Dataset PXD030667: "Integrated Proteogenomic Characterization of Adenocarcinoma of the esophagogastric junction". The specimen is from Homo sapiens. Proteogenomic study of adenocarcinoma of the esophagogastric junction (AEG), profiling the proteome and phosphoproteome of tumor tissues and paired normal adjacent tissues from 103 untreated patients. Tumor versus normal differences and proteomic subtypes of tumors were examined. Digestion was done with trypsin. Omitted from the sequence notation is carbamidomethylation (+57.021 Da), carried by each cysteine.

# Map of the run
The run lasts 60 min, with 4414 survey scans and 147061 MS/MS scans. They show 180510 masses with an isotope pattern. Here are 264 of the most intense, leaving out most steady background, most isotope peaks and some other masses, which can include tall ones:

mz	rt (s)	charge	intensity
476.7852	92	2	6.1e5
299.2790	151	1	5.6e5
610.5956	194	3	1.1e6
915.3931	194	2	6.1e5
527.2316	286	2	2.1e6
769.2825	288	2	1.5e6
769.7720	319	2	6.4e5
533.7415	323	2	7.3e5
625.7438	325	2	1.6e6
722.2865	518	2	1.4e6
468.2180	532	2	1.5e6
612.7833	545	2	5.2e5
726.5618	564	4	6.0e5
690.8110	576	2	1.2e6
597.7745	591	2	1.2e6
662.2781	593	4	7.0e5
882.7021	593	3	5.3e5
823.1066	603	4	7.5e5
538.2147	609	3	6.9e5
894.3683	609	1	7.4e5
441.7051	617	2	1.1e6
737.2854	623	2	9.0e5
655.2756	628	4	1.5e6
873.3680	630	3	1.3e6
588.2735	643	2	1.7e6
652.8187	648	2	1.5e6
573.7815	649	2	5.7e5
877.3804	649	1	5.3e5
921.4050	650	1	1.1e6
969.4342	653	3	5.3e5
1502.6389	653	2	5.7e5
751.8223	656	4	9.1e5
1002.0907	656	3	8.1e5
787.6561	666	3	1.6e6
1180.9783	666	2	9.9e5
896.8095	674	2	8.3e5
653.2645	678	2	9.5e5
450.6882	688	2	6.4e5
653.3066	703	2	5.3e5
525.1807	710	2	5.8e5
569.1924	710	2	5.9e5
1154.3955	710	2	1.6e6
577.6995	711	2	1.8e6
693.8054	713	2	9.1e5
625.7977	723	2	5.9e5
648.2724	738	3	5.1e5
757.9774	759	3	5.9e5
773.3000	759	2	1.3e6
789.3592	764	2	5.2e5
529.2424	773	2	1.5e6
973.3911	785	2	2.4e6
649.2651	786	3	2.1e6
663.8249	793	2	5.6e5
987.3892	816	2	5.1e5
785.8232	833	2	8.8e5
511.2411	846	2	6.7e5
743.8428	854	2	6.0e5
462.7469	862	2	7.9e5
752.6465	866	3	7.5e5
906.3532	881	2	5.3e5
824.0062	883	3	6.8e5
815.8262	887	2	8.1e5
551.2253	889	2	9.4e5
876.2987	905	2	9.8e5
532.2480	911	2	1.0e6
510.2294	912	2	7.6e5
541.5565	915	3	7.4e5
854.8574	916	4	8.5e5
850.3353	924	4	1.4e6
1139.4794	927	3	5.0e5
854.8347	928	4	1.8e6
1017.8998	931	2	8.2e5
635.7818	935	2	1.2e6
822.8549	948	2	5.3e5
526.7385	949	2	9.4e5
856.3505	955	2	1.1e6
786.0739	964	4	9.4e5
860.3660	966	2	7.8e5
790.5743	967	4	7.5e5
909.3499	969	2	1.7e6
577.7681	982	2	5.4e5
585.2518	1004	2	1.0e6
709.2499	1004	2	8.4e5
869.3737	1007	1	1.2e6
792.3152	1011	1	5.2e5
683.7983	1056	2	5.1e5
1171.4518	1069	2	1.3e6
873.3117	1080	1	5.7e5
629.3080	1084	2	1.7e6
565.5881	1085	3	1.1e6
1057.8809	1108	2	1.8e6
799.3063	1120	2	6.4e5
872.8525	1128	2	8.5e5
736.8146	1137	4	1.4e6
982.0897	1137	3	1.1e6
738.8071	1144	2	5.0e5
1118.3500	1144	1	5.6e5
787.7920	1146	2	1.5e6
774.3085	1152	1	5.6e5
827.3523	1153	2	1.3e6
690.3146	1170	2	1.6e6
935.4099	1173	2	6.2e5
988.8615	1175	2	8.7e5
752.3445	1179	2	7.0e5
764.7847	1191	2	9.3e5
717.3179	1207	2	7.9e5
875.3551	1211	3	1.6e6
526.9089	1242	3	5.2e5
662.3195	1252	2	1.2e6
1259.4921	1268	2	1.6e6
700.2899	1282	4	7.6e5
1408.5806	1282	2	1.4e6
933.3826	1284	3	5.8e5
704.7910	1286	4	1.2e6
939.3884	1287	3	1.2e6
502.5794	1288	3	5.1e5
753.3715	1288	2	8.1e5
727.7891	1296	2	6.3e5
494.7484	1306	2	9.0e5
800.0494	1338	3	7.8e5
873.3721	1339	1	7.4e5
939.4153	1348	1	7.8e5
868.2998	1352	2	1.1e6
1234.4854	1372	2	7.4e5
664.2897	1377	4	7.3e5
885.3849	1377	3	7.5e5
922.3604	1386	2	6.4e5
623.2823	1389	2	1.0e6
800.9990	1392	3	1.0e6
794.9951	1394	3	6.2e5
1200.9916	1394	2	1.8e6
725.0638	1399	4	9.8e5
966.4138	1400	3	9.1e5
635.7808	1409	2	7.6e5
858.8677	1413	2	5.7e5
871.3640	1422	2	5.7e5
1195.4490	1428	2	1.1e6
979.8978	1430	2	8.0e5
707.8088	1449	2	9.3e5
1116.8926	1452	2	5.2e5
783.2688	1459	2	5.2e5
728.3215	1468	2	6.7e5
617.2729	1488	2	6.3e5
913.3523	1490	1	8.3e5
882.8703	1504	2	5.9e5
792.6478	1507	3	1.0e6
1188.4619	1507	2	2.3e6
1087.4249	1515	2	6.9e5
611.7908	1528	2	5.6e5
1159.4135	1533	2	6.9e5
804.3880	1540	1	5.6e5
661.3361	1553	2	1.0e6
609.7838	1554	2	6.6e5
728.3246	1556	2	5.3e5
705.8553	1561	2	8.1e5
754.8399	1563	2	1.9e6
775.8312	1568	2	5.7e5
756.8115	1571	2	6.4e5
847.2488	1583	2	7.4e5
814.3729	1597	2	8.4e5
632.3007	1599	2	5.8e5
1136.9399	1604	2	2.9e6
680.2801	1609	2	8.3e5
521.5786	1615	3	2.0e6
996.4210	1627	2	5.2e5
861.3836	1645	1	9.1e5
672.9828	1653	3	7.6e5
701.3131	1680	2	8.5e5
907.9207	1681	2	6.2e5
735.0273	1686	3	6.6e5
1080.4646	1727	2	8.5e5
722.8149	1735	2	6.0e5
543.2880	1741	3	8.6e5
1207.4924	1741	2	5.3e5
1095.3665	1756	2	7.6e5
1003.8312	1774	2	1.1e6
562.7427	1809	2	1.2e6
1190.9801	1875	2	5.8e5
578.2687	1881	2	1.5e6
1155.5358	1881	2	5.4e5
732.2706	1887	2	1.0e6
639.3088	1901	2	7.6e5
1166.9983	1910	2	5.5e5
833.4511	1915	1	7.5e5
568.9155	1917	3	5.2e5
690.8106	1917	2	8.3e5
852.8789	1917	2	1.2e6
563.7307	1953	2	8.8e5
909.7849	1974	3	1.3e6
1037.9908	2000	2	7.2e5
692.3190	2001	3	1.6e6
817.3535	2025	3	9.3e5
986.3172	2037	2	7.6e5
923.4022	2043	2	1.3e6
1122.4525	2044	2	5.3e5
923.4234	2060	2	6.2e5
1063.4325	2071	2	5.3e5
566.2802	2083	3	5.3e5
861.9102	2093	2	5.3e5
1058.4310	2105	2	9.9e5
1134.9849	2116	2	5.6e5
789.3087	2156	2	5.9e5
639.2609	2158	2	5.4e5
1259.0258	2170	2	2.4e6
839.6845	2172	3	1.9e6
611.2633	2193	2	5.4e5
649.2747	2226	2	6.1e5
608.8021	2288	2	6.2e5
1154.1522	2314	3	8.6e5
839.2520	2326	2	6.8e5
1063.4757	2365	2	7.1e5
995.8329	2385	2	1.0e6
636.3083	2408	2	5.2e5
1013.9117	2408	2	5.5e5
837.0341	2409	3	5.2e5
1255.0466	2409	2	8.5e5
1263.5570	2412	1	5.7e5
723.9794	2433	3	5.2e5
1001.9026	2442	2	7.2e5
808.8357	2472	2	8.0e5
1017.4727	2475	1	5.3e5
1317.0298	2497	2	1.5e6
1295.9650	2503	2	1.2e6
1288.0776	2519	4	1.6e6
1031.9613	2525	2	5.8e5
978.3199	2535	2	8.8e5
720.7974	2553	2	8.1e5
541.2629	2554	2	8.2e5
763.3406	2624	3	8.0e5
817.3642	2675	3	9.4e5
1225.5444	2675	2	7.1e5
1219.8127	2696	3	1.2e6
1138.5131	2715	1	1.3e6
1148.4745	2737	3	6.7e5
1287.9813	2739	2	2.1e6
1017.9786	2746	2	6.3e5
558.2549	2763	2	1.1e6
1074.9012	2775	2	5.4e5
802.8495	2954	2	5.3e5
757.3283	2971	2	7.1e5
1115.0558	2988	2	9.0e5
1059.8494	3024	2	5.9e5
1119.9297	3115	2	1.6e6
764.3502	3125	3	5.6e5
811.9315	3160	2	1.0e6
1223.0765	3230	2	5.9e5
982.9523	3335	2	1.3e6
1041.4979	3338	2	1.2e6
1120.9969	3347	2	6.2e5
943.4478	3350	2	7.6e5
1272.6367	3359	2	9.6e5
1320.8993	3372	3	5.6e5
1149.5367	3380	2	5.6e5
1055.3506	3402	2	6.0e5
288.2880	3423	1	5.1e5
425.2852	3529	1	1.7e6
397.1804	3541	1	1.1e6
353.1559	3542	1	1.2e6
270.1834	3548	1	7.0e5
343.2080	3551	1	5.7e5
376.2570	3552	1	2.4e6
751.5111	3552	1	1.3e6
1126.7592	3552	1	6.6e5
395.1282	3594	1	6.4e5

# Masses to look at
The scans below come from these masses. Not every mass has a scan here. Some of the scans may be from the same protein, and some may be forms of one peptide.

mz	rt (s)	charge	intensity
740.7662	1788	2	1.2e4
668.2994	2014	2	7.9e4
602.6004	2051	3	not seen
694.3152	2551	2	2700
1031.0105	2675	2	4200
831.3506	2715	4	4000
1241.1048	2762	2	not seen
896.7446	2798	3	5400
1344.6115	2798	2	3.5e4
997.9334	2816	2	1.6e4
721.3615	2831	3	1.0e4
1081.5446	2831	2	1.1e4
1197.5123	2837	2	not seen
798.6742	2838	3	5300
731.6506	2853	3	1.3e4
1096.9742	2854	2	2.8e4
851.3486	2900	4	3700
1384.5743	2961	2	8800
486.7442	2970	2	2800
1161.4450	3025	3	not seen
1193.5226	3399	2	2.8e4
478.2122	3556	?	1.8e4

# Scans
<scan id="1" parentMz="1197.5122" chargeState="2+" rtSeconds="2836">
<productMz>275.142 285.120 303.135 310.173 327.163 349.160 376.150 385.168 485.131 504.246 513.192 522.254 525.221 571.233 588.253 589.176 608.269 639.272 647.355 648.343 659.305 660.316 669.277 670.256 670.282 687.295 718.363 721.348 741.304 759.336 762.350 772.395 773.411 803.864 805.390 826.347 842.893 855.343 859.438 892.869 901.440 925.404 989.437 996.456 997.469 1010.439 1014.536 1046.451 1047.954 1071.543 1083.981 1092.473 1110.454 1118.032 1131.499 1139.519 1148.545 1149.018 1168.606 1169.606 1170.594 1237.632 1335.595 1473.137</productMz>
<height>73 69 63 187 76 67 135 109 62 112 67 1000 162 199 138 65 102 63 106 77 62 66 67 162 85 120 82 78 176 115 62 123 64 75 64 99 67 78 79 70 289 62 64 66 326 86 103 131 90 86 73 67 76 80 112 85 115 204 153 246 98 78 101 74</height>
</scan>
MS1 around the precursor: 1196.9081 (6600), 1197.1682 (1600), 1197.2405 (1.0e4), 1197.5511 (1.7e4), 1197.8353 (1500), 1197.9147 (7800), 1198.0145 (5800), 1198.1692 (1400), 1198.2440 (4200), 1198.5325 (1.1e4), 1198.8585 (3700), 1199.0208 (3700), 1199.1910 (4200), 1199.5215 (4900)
Proposed peptides: {"SNTPSAEADWS[+79.9663]PGLELHPDYK": "99%"}
Marked peaks:
285.120 b3-18
303.135 b3
310.173 y2
376.150 int PDY
385.168 int PSAE
504.246 y4-18
522.254 y4
571.233 int PSAEAD
659.305 y5
669.277 b7-18
670.256 b7-17
687.295 b7
741.304 b8-17
772.395 y6
805.390 y14-98^2
855.343 b9-18
901.440 y7
997.469 y18-98^2
1014.536 y8
1046.451 y18^2
1071.543 y9
1148.545 precursor-98^2
1168.606 y10
1237.632 y11-98
1335.595 y11

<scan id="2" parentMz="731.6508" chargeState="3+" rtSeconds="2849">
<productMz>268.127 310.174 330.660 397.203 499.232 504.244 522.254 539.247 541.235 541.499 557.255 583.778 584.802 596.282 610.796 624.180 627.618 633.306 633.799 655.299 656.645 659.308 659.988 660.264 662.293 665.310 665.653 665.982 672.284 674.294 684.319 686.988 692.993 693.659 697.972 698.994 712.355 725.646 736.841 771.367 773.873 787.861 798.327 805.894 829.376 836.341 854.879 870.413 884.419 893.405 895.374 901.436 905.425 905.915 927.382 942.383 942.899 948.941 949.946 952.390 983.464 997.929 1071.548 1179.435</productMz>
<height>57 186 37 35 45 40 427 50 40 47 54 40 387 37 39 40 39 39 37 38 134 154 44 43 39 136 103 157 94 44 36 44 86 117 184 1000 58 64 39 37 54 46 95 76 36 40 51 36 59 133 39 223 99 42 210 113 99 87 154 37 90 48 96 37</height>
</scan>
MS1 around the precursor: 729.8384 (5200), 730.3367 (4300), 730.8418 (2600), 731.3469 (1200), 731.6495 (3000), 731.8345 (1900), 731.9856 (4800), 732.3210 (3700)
Compared with scan 1, this peptide measures about 201.08 Da lighter. The peaks in common include that scan's y2, y4, y5, y7 and y9.
Proposed peptides: {"TPSAEADWS[+79.9663]PGLELHPDYK": "99%"}
Marked peaks:
268.127 b3-18
310.174 y2
504.244 y4-18
522.254 y4
539.247 b6-18
557.255 b6
584.802 y10^2
659.308 y5
672.284 b7
697.972 y18^3
698.994 precursor-98^3
712.355 y12-98^2
725.646 precursor-18^3
836.341 b15^2
884.419 y7-17
893.405 b17-98^2
901.436 y7
905.425 y16-98^2
927.382 b9-98
942.383 b17^2
948.941 y17-98^2
997.929 y17^2
1071.548 y9
1179.435 b11

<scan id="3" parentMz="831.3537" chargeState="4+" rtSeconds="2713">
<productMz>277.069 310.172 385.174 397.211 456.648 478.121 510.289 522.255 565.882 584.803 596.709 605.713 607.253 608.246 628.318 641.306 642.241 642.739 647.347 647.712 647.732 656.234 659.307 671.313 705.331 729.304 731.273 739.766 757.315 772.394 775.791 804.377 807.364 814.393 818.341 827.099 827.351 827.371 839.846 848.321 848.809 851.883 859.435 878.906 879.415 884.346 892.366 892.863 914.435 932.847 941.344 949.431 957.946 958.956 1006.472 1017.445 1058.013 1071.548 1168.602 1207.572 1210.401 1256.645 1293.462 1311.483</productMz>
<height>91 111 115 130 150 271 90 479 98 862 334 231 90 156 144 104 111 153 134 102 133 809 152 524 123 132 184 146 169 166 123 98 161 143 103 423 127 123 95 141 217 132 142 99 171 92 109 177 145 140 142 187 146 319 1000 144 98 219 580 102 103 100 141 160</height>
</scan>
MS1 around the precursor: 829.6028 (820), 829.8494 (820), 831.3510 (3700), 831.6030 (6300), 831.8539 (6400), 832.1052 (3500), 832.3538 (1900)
Against scan 1, this peptide measures about 928.38 Da heavier. Recurring here: that scan's y2, y4, y5, y6, y9 and y10.
Proposed peptides: {"CDDSPRT[+79.9663]PSNTPSAEADWSPGLELHPDYK": "80%", "CDDSPRTPS[+79.9663]NTPSAEADWSPGLELHPDYK": "15%", "CDDS[+79.9663]PRTPSNTPSAEADWSPGLELHPDYK": "5%"}
Marked peaks, taking the likeliest candidate:
310.172 y2
385.174 int PSAE
456.648 b7^2
478.121 b4
510.289 int PGLEL
522.255 y4
584.803 y10^2
596.709 b10-18^2
605.713 b10^2
607.253 b11-98^2
628.318 y11^2
641.306 y5-18
647.347 int PGLELH
647.732 b11-17^2
656.234 b11^2
659.307 y5
671.313 y18^3
731.273 b6
739.766 b13-17^2
772.394 y6
804.377 y22^3
814.393 y14^2
827.099 precursor-17^4
827.351 precursor-17^4 isotope
848.321 b15^2
878.906 y15^2
879.415 y15^2 isotope
892.366 b17-98^2
892.863 b17-98^2 isotope
914.435 y16^2
932.847 b17-17^2
941.344 b17^2
949.431 y17-17^2
957.946 y17^2
1006.472 y18^2
1071.548 y9
1168.602 y10
1210.401 b10
1293.462 b11-18
1311.483 b11

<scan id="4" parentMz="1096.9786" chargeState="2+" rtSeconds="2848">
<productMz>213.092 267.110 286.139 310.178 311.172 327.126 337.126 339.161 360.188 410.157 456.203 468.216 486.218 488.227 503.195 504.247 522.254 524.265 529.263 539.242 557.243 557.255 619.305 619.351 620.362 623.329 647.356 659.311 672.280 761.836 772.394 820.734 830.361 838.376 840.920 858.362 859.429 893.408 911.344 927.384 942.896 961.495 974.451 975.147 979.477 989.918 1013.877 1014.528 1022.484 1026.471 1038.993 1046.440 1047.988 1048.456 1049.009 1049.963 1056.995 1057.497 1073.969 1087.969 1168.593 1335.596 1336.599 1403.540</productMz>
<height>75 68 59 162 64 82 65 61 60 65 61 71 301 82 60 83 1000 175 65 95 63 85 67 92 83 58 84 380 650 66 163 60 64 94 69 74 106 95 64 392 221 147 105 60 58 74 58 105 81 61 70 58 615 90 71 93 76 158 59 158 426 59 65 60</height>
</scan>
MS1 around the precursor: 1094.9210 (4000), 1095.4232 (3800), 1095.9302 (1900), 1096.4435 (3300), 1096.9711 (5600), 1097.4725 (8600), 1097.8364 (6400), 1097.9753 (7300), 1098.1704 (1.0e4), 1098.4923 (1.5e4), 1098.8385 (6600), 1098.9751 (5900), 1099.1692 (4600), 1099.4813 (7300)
The same neutral mass as scan 2, in a different charge state and at about the same time. The peaks in common include scan 2's b6, b7, y2, y4 and y5.
Proposed peptides: {"TPSAEADWS[+79.9663]PGLELHPDYK": "99%"}
Marked peaks:
286.139 b3
310.178 y2
339.161 b4-18
456.203 int PSAEA
486.218 b5
504.247 y4-18
522.254 y4
529.263 a6
539.242 b6-18
557.255 b6
619.305 y11-98^2
659.311 y5
672.280 b7
772.394 y6
830.361 a8
858.362 b8
893.408 b17-98^2
927.384 b9-98
1014.528 y8
1046.440 y18^2
1047.988 precursor-98^2
1087.969 precursor-18^2
1168.593 y10
1335.596 y11
1336.599 y11 isotope
1403.540 b13-18

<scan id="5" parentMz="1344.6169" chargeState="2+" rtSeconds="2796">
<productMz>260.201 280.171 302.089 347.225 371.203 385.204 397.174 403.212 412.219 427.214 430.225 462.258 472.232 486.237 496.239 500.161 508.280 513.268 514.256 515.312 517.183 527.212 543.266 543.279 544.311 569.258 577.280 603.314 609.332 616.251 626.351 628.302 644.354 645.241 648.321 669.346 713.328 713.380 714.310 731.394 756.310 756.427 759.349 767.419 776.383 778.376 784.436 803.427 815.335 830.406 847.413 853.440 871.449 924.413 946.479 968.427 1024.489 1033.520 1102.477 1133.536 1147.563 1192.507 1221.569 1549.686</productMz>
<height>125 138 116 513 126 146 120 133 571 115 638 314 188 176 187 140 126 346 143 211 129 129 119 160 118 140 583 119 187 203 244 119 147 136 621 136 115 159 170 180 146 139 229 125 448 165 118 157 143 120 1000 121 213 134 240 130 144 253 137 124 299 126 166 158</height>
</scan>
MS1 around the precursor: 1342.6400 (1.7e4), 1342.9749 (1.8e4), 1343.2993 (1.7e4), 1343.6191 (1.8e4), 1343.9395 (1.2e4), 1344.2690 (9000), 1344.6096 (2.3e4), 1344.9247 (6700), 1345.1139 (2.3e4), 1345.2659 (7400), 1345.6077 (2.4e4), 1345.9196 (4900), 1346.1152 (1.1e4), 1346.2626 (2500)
Proposed peptides: {"IQTSLTSAS[+79.9663]LGSADENSVAQADDSLK": "70%", "IQTSLTSASLGS[+79.9663]ADENSVAQADDSLK": "25%"}
Marked peaks, taking the likeliest candidate:
260.201 y2
347.225 y3
412.219 b4-18
430.225 b4
462.258 y4
577.280 y5
626.351 b6-18
644.354 b6
648.321 y6
713.380 b7-18
731.394 b7
759.349 y7-17
776.383 y7
784.436 b8-18
847.413 y8
871.449 b9-98
946.479 y9
1024.489 y21-98^2
1033.520 y10
1147.563 y11
1549.686 y15

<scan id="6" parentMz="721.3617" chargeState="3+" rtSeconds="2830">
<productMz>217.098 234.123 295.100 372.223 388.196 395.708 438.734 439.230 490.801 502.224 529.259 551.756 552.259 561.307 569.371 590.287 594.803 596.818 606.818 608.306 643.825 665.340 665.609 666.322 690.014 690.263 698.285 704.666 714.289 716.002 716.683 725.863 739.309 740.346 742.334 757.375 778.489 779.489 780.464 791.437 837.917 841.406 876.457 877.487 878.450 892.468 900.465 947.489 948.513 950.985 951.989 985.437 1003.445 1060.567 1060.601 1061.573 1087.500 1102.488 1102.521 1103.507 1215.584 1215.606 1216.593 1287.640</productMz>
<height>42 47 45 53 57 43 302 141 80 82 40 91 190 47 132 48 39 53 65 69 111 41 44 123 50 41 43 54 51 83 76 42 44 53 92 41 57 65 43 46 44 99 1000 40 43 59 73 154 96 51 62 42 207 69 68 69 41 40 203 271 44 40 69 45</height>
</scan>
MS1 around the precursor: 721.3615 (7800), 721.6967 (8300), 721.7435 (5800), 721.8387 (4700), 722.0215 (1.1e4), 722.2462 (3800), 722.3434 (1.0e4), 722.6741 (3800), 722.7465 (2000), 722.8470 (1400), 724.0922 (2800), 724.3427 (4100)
Proposed peptides: {"NFTKPQDGDVIAPLIT[+79.9663]PQK": "90%"}
Marked peaks:
234.123 a2
372.223 y3
438.734 y7^2
502.224 b9^2
551.756 b10^2
608.306 b11^2
643.825 b12^2
666.322 y5
778.489 y7-98
876.457 y7
900.465 y16^2
947.489 y8
950.985 y17^2
985.437 b9-18
1003.445 b9
1060.567 y9
1061.573 y9 isotope
1102.521 b10
1215.606 b11

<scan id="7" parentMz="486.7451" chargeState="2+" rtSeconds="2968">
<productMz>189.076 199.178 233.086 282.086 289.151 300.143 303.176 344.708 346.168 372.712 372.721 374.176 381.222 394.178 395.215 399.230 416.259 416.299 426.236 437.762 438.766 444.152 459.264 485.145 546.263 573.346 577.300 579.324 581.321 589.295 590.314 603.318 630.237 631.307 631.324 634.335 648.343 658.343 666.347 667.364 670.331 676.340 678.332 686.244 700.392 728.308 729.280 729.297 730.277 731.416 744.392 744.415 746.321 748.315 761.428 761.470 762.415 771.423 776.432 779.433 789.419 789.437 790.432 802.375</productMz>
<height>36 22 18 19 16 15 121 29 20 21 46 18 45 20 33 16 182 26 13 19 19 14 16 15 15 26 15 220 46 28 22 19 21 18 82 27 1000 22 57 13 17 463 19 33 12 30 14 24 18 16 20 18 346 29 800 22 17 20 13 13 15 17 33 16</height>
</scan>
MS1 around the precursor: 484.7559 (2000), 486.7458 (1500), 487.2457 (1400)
Proposed peptides: {"LLS[+79.9663]YIQR": "99%"}
Marked peaks:
199.178 a2
303.176 y2
381.222 y6-98^2
394.178 b3
399.230 y3-17
416.259 y3
437.762 precursor-98^2
444.152 int LS[+79.9663]Y
459.264 b4-98
579.324 y4
648.343 y5-98
670.331 b5
700.392 b6-98
728.308 y5-18
729.297 y5-17
746.321 y5
761.428 y6-98

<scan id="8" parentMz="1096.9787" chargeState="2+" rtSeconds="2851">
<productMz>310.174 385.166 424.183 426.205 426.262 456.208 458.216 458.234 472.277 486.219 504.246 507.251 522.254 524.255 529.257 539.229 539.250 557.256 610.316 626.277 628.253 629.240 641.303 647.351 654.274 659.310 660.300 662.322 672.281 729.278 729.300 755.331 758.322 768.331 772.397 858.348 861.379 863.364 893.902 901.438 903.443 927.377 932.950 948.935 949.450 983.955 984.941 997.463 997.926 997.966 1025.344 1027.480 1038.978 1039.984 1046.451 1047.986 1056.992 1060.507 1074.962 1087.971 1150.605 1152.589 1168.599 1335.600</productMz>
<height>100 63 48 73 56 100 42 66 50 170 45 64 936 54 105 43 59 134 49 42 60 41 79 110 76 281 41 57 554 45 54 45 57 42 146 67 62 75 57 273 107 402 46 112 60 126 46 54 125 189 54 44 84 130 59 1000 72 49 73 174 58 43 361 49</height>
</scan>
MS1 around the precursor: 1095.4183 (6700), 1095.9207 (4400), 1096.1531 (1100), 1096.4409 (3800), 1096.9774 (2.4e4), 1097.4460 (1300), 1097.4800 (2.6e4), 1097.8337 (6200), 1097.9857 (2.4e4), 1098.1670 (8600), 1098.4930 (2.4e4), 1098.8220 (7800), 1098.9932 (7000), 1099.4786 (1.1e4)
Same precursor as scan 4 and at about the same time. The peaks in common include scan 4's b8, y2, y4, y5, y6, y10, y11 and y18^2.
Proposed peptides: {"TPSAEADWS[+79.9663]PGLELHPDYK": "99%"}
Marked peaks:
310.174 y2
456.208 int PSAEA
486.219 b5
504.246 y4-18
522.254 y4
529.257 a6
539.250 b6-18
557.256 b6
641.303 y5-18
647.351 int PGLELH
654.274 b7-18
659.310 y5
672.281 b7
772.397 y6
858.348 b8
901.438 y7
927.377 b9-98
948.935 y17-98^2
997.463 y18-98^2
997.926 y17^2
1025.344 b9
1046.451 y18^2
1047.986 precursor-98^2
1087.971 precursor-18^2
1168.599 y10
1335.600 y11

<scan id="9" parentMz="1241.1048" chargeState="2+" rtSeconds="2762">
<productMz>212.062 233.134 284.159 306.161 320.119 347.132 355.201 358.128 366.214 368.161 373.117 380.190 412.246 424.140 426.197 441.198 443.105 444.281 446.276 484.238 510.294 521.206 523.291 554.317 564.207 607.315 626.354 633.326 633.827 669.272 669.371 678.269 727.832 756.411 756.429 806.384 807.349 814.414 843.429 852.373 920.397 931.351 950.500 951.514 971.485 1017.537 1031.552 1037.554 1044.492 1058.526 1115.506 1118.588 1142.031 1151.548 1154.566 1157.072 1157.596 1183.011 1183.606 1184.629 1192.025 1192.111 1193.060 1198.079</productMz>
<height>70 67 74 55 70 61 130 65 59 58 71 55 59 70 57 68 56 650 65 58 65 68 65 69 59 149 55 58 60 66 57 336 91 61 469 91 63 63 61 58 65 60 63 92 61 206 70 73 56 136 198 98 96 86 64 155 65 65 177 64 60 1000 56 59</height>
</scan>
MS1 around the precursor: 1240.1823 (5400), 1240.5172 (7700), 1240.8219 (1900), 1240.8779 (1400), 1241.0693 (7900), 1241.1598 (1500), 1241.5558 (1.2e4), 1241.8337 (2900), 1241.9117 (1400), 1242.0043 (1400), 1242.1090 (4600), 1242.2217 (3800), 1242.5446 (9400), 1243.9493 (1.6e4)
Proposed peptides: {"VVS[+79.9663]SEGGRPSVDLSFQPSQPLSK": "70%", "VVSS[+79.9663]EGGRPSVDLSFQPSQPLSK": "20%"}
Marked peaks, taking the likeliest candidate:
284.159 int PSV
355.201 b4-98
444.281 y4
484.238 b5-98
523.291 int PSQPL
564.207 b5-18
633.326 b13-98^2
633.827 b13-98^2 isotope
756.429 y7
814.414 b16-98^2
852.373 b8
950.500 y18^2
1031.552 y9
1037.554 b11-98
1058.526 y20^2
1118.588 y10
1142.031 y21^2
1192.111 precursor-98^2

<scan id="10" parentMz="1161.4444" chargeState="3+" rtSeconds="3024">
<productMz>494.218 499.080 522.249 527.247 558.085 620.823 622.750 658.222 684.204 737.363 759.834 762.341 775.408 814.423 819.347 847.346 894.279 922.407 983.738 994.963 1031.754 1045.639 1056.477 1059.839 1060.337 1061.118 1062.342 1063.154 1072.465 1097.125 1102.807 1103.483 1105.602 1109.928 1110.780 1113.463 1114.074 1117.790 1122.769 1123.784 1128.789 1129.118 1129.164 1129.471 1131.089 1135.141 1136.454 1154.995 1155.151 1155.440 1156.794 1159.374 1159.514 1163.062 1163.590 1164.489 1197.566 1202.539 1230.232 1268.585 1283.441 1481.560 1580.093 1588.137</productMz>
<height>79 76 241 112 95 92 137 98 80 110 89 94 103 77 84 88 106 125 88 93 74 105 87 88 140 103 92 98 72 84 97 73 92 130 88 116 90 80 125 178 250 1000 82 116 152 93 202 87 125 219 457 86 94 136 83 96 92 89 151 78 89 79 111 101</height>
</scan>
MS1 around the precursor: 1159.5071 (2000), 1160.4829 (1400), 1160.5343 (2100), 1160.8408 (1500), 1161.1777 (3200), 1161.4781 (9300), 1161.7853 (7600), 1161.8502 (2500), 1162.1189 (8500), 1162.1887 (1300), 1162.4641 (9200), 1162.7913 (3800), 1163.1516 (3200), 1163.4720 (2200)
Proposed peptides: {"CDDS[+79.9663]PRT[+79.9663]PSNT[+79.9663]PSAEADWSPGLELHPDYK": "15%", "CDDS[+79.9663]PRT[+79.9663]PSNTPSAEADWS[+79.9663]PGLELHPDYK": "10%", "CDDS[+79.9663]PRT[+79.9663]PS[+79.9663]NTPSAEADWSPGLELHPDYK": "5%", "CDDS[+79.9663]PRT[+79.9663]PSNTPS[+79.9663]AEADWSPGLELHPDYK": "5%"}
Marked peaks, taking the likeliest candidate:
522.249 y4
558.085 b4
894.279 b7-98
1128.789 precursor-98^3
1155.440 precursor-18^3

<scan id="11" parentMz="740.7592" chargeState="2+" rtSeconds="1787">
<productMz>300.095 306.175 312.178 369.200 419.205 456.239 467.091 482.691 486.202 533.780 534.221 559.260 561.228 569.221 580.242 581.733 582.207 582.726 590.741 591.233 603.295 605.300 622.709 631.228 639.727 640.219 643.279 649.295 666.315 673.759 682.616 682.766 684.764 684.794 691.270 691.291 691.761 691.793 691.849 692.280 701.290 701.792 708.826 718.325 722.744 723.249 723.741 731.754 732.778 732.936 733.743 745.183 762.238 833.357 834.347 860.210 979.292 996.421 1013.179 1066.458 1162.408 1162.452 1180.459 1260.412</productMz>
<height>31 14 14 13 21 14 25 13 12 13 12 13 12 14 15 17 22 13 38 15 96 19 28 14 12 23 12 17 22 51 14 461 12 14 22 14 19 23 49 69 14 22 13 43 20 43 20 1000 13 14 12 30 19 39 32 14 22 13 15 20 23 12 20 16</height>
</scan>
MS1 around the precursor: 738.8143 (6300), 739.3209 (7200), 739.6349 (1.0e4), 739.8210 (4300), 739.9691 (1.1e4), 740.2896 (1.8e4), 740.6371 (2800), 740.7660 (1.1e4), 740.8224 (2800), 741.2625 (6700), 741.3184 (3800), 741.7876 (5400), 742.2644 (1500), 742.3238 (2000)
Proposed peptides: no confident match

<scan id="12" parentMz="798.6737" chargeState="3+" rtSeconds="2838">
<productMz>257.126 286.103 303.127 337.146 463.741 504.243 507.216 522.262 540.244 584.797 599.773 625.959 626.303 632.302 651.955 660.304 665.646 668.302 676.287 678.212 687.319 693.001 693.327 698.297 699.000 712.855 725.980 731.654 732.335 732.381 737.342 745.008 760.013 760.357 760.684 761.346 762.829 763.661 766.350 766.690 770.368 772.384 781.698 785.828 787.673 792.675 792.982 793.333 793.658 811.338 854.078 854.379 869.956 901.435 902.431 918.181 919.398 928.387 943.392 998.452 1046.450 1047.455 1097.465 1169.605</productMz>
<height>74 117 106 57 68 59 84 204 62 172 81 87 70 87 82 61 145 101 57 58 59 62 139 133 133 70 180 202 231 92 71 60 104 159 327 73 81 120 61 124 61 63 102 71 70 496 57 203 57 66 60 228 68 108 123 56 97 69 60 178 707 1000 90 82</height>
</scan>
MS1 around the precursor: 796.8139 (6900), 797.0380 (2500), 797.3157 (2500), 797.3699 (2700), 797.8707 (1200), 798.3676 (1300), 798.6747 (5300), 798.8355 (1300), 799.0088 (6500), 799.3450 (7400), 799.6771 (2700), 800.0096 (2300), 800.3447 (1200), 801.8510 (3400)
The same neutral mass as scan 1, in a different charge state and at about the same time. Recurring here: that scan's b3, y4, y6, y7 and y18^2.
Proposed peptides: {"SNTPSAEADWS[+79.9663]PGLELHPDYK": "90%"}
Marked peaks:
286.103 b3-17
303.127 b3
504.243 y4-18
522.262 y4
540.244 b6-18
584.797 y10^2
668.302 y11^2
731.654 y19^3
761.346 y12^2
772.384 y6
792.675 precursor-18^3
854.379 y14^2
901.435 y7
902.431 y7 isotope
928.387 b17-17^2
1046.450 y18^2

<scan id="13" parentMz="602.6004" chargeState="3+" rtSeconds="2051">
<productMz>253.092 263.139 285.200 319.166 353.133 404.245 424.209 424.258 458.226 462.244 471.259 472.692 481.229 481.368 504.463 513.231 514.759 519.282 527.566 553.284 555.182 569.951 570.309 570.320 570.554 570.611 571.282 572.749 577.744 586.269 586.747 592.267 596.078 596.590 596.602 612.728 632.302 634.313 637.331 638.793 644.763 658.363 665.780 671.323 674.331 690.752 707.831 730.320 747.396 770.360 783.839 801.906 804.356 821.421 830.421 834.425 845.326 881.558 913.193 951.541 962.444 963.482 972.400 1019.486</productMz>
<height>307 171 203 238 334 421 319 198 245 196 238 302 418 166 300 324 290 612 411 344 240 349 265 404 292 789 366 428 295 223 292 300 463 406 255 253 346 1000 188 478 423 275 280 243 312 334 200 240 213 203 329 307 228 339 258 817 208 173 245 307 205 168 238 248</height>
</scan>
Proposed peptides: {"EAIQAYS[+79.9663]ESLMTSAPK": "30%", "EAIQAY[+79.9663]SESLMTSAPK": "15%"}
Marked peaks, taking the likeliest candidate:
569.951 precursor-98^3
596.602 precursor-18^3
634.313 y6
747.396 y7
834.425 y8
963.482 y9

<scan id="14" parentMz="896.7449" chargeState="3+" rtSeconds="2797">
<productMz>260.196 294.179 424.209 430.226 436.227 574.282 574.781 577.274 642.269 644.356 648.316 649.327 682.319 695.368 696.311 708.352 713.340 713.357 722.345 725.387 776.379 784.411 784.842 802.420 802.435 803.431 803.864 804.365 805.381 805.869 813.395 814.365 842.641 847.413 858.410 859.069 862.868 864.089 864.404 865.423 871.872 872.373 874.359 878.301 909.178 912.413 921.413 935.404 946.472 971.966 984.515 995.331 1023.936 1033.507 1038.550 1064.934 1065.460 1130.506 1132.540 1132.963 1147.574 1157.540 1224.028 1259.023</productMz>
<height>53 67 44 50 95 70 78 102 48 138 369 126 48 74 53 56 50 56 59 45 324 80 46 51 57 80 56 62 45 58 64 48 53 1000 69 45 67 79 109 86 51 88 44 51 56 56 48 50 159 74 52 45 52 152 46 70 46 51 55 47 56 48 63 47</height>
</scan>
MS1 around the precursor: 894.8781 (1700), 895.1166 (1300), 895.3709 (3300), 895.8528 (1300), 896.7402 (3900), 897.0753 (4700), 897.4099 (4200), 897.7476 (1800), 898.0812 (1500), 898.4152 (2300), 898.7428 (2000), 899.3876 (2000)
Proposed peptides: {"IQTSLTSAS[+79.9663]LGSADENSVAQADDSLK": "55%", "IQTSLTS[+79.9663]ASLGSADENSVAQADDSLK": "20%", "IQTSLTSASLGS[+79.9663]ADENSVAQADDSLK": "20%"}
Marked peaks, taking the likeliest candidate:
260.196 y2
424.209 y8^2
430.226 b4
574.282 y11^2
574.781 y11^2 isotope
577.274 y5
644.356 b6
648.316 y6
696.311 y13^2
776.379 y7
784.411 b8-18
802.435 b8
803.864 y16^2
804.365 y16^2 isotope
847.413 y8
864.089 precursor-98^3
935.404 y18-17^2
946.472 y9
984.515 b10-98
1033.507 y10
1064.934 y21-17^2
1065.460 b10-17
1130.506 y11-17
1147.574 y11
1224.028 y24^2

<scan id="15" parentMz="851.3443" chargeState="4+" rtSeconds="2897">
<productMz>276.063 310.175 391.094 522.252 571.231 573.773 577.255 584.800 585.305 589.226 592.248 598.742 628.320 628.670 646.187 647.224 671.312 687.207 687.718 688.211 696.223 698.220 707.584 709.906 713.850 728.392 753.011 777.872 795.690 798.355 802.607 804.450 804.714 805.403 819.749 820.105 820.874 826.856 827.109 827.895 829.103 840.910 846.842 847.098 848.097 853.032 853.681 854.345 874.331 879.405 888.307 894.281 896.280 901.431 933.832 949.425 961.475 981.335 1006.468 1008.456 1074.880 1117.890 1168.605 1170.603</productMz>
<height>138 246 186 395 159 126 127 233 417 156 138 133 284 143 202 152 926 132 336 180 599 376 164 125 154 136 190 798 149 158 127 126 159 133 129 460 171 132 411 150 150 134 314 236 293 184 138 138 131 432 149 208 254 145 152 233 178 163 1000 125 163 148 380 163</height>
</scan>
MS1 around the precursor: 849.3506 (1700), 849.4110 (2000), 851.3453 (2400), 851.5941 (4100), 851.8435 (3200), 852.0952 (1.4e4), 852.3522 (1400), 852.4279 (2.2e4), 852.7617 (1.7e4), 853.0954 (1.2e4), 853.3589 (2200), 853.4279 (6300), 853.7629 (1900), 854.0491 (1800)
Compared with scan 1, the neutral mass is about 1008.34 Da heavier. Recurring here: that scan's y2, y4, y7 and y10.
Proposed peptides: {"CDDS[+79.9663]PRT[+79.9663]PSNTPSAEADWSPGLELHPDYK": "70%", "CDDS[+79.9663]PRTPS[+79.9663]NTPSAEADWSPGLELHPDYK": "5%"}
Marked peaks, taking the likeliest candidate:
276.063 b2
310.175 y2
391.094 b3
522.252 y4
584.800 y10^2
628.320 y11^2
647.224 b11-98^2
671.312 y18^3
687.207 b11-18^2
687.718 b11-17^2
696.223 b11^2
826.856 precursor-98^4
827.109 precursor-98^4 isotope
846.842 precursor-18^4
847.098 precursor-17^4
888.307 b15^2
894.281 b7-98
901.431 y7
949.425 y17-17^2
981.335 b17^2
1006.468 y18^2
1117.890 b19^2
1168.605 y10

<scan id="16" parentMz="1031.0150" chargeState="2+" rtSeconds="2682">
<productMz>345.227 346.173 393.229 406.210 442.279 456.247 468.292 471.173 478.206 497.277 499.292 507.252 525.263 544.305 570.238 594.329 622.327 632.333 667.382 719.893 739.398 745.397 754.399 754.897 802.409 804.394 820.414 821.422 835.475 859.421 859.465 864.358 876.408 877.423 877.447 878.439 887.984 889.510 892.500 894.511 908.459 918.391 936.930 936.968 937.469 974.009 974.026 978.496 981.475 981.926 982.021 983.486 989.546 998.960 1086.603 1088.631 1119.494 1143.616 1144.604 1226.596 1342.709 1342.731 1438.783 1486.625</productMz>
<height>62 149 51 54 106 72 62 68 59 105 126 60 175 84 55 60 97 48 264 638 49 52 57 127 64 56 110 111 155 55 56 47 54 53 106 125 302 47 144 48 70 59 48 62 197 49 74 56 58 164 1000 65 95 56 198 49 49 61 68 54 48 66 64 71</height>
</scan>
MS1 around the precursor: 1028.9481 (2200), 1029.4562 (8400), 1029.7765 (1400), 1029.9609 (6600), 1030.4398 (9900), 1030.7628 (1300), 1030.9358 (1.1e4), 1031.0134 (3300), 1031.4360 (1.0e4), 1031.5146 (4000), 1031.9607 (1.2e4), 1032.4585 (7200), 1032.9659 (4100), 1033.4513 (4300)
Proposed peptides: {"TSGPLS[+79.9663]PPTGPPGPAPAGPAVR": "99%"}
Marked peaks:
345.227 y3
442.279 y4
456.247 b5
499.292 y5
507.252 int PTGPPG
525.263 b6-98
622.327 b7-98
667.382 y7
719.893 y16^2
754.399 y17-98^2
820.414 b9-98
821.422 b9-98 isotope
835.475 y9
859.465 y19-98^2
877.447 b10-98
887.984 y20-98^2
892.500 y10
908.459 y19^2
918.391 b9
936.968 y20^2
982.021 precursor-98^2
989.546 y11
1086.603 y12
1143.616 y13
1438.783 y16

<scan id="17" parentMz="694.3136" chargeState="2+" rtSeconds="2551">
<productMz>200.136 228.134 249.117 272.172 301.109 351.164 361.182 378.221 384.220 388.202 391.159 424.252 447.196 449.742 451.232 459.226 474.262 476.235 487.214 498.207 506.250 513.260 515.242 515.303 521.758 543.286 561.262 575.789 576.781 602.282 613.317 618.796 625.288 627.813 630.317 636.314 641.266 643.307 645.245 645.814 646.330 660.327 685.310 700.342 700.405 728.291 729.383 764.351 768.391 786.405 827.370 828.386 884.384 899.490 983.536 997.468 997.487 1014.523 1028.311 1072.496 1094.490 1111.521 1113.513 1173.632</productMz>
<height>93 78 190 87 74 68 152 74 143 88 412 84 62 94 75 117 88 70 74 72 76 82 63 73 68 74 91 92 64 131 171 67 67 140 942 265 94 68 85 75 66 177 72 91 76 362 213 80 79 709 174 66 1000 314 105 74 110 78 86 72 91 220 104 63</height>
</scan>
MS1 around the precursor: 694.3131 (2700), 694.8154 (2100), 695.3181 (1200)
Proposed peptides: {"FENLGVSS[+79.9663]LGER": "99%"}
Marked peaks:
228.134 int NL
361.182 y3
384.220 int NLGV
391.159 b3
474.262 y4
487.214 b4-17
543.286 y5-98
561.262 b5
630.317 y6-98
641.266 y5
643.307 b6-17
660.327 b6
685.310 precursor-18^2
728.291 y6
729.383 y7-98
786.405 y8-98
827.370 y7
884.384 y8
899.490 y9-98
997.468 y9
1094.490 y10-17
1111.521 y10

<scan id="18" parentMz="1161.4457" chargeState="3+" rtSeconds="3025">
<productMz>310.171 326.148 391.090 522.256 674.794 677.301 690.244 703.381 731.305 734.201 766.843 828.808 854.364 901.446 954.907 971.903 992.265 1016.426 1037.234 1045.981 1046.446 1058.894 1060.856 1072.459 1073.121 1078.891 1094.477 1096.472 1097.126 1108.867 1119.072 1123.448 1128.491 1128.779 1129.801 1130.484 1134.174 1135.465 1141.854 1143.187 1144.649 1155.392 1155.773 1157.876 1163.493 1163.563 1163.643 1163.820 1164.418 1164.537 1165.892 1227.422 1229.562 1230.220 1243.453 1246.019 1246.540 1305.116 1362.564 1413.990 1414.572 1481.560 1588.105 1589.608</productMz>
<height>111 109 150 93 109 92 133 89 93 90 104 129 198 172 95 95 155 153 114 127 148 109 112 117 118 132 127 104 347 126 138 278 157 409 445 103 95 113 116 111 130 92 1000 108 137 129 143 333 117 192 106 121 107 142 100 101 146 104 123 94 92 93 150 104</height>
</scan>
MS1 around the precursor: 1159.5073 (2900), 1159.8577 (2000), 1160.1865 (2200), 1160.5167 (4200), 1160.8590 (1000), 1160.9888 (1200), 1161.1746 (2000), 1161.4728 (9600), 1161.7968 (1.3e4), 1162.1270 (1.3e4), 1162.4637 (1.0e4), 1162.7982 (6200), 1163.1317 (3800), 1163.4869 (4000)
Proposed peptides: not identified

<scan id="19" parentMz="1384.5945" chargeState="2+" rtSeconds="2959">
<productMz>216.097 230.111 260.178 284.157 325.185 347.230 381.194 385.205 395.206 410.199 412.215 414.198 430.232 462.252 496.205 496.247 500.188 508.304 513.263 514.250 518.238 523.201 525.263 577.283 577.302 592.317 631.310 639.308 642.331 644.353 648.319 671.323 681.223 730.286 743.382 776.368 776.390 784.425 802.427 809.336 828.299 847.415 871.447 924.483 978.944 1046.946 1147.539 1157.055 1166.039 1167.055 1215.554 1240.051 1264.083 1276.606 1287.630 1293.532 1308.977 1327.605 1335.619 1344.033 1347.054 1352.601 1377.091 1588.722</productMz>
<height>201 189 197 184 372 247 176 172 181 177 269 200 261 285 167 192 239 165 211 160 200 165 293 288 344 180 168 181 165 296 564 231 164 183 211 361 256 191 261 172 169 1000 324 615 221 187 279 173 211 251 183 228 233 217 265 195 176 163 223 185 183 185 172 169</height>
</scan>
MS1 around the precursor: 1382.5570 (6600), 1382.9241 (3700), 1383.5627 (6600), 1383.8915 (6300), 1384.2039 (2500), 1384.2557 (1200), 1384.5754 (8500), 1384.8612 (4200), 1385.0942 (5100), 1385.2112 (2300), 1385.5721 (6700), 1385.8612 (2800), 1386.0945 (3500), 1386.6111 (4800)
Proposed peptides: {"IQTSLTSAS[+79.9663]LGS[+79.9663]ADENSVAQADDSLK": "75%", "IQTSLTS[+79.9663]ASLGS[+79.9663]ADENSVAQADDSLK": "15%"}
Marked peaks, taking the likeliest candidate:
325.185 b3-18
347.230 y3
412.215 b4-18
430.232 b4
462.252 y4
577.283 y5
644.353 b6
648.319 y6
776.368 y7
784.425 b8-18
802.427 b8
847.415 y8
871.447 b9-98
1147.539 y11
1276.606 y12
1335.619 precursor-98^2
1588.722 y16-98

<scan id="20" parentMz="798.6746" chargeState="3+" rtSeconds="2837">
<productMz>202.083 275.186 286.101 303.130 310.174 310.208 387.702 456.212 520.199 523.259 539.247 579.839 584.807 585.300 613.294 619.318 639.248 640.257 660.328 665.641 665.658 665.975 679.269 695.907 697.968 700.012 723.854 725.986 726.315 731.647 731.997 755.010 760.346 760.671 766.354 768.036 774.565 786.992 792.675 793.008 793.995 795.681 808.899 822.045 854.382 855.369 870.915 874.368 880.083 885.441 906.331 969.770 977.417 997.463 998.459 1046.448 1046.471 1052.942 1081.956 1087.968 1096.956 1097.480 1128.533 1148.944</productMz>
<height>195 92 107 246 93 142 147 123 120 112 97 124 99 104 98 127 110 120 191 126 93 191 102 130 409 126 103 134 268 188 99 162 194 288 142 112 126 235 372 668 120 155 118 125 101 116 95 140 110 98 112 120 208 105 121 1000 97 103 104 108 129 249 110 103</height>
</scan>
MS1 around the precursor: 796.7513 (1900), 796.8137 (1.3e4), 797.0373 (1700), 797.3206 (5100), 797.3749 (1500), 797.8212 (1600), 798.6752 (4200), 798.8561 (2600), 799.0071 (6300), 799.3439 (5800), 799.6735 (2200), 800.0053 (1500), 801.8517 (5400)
Proposed peptides: {"SNTPSAEADWS[+79.9663]PGLELHPDYK": "30%"}
Marked peaks:
202.083 b2
286.101 b3-17
303.130 b3
310.174 y2
456.212 int PSAEA
584.807 y10^2
619.318 y11-98^2
792.675 precursor-18^3
793.008 precursor-17^3
854.382 y14^2
997.463 y18-98^2
1046.448 y18^2
1087.968 y19-18^2

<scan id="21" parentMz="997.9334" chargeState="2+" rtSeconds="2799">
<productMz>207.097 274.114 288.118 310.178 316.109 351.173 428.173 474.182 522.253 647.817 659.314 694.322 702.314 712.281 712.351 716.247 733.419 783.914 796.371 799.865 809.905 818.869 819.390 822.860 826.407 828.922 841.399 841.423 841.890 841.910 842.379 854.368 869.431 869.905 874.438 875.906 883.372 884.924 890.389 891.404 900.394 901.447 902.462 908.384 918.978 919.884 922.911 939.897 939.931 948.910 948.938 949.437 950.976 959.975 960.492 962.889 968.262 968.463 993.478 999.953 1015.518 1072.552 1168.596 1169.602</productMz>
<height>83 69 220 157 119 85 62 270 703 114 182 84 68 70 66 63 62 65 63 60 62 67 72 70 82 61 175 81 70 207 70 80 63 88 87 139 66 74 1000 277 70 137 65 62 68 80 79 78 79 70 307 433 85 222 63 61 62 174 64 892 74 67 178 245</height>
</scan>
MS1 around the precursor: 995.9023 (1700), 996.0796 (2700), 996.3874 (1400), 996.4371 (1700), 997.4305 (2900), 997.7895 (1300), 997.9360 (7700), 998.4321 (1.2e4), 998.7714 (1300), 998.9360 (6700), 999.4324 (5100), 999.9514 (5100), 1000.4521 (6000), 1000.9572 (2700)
Against scan 2, the neutral mass is about 198.08 Da lighter. The peaks in common include that scan's y2, y4, y5 and y7.
Proposed peptides: {"SAEADWS[+79.9663]PGLELHPDYK": "99%"}
Marked peaks:
288.118 b3
310.178 y2
474.182 b5
522.253 y4
659.314 y5
712.351 y12-98^2
818.869 y13^2
854.368 y14^2
869.905 y15-98^2
883.372 b9-98
901.447 y7
948.938 precursor-98^2
949.437 precursor-98^2 isotope
1168.596 y10
1169.602 y10 isotope

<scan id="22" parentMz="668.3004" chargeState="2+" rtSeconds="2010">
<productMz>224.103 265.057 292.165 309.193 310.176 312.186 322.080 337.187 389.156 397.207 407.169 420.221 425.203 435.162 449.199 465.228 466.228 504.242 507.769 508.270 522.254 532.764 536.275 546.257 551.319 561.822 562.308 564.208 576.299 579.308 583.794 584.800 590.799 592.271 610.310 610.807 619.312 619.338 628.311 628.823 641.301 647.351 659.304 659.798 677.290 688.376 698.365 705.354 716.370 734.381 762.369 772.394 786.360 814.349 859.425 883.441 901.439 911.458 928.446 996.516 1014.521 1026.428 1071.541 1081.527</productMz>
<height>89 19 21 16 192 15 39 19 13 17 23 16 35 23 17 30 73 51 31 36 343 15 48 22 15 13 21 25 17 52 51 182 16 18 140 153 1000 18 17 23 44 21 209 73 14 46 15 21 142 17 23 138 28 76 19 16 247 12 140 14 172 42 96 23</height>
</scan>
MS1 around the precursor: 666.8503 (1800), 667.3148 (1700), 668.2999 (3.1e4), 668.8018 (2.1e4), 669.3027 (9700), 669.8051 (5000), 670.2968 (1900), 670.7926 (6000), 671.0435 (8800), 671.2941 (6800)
Compared with scan 21, the neutral mass is about 659.27 Da lighter. Shared peaks include that scan's y2, y4, y5 and y7.
Proposed peptides: {"S[+79.9663]PGLELHPDYK": "99%"}
Marked peaks:
224.103 b3-98
265.057 b2
292.165 y2-18
310.176 y2
322.080 b3
337.187 b4-98
397.207 int PGLE
407.169 a4
425.203 y3
435.162 b4
466.228 b5-98
504.242 y4-18
507.769 y8^2
508.270 y8^2 isotope
522.254 y4
536.275 y9^2
546.257 b10-98^2
564.208 b5
576.299 y10-17^2
579.308 b6-98
584.800 y10^2
619.312 precursor-98^2
641.301 y5-18
647.351 int PGLELH
659.304 y5
659.798 precursor-17^2
677.290 b6
716.370 b7-98
772.394 y6
814.349 b7
883.441 y7-18
901.439 y7
928.446 b9-98
996.516 y8-18
1014.521 y8
1026.428 b9
1071.541 y9

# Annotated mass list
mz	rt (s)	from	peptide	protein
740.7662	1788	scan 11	unassigned	-
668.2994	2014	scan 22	S[+79.9663]PGLELHPDYK	SAMHD1
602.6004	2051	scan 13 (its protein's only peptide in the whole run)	EAIQAYS[+79.9663]ESLMTSAPK (only a guess)	SCARB1 (or a close relative), if the peptide is right (rests on one peptide)
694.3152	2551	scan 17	FENLGVSS[+79.9663]LGER	SAMHD1
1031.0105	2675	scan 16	TSGPLS[+79.9663]PPTGPPGPAPAGPAVR	TSC2
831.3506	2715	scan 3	CDDSPRT[+79.9663]PSNTPSAEADWSPGLELHPDYK (site uncertain)	SAMHD1
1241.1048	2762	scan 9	VVS[+79.9663]SEGGRPSVDLSFQPSQPLSK (site uncertain)	TSC2
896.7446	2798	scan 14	IQTSLTSAS[+79.9663]LGSADENSVAQADDSLK (site uncertain)	TSC2
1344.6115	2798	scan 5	IQTSLTSAS[+79.9663]LGSADENSVAQADDSLK (site uncertain)	TSC2
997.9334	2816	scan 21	SAEADWS[+79.9663]PGLELHPDYK	SAMHD1
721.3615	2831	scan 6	NFTKPQDGDVIAPLIT[+79.9663]PQK	SAMHD1
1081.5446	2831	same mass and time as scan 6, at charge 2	NFTKPQDGDVIAPLIT[+79.9663]PQK	SAMHD1
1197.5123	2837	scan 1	SNTPSAEADWS[+79.9663]PGLELHPDYK	SAMHD1
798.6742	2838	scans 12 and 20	SNTPSAEADWS[+79.9663]PGLELHPDYK	SAMHD1
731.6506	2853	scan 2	TPSAEADWS[+79.9663]PGLELHPDYK	SAMHD1
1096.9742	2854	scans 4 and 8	TPSAEADWS[+79.9663]PGLELHPDYK	SAMHD1
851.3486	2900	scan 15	CDDS[+79.9663]PRT[+79.9663]PSNTPSAEADWSPGLELHPDYK (uncertain)	SAMHD1, if the peptide is right
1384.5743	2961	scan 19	IQTSLTSAS[+79.9663]LGS[+79.9663]ADENSVAQADDSLK (site uncertain)	TSC2
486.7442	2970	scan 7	LLS[+79.9663]YIQR	SAMHD1
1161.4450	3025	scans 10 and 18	CDDS[+79.9663]PRT[+79.9663]PSNT[+79.9663]PSAEADWSPGLELHPDYK (only a guess)	SAMHD1, if the peptide is right
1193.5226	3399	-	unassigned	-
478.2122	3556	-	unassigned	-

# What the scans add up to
- Scans 1, 2, 3, 4, 6, 7, 8, 12, 17, 21 and 22: 8 peptides of Deoxynucleoside triphosphate triphosphohydrolase SAMHD1 (SAMHD1, Q9Y3Z3). These scans cover residues 15-43, 86-97, 100-106 and 577-595 of its 626 residues. Scans 10, 15 and 20 may belong here too.
- Scans 5, 9, 14, 16 and 19: 3 peptides of Tuberin (TSC2, P49815). These scans cover residues 659-680, 991-1016 and 1362-1384 of its 1807 residues.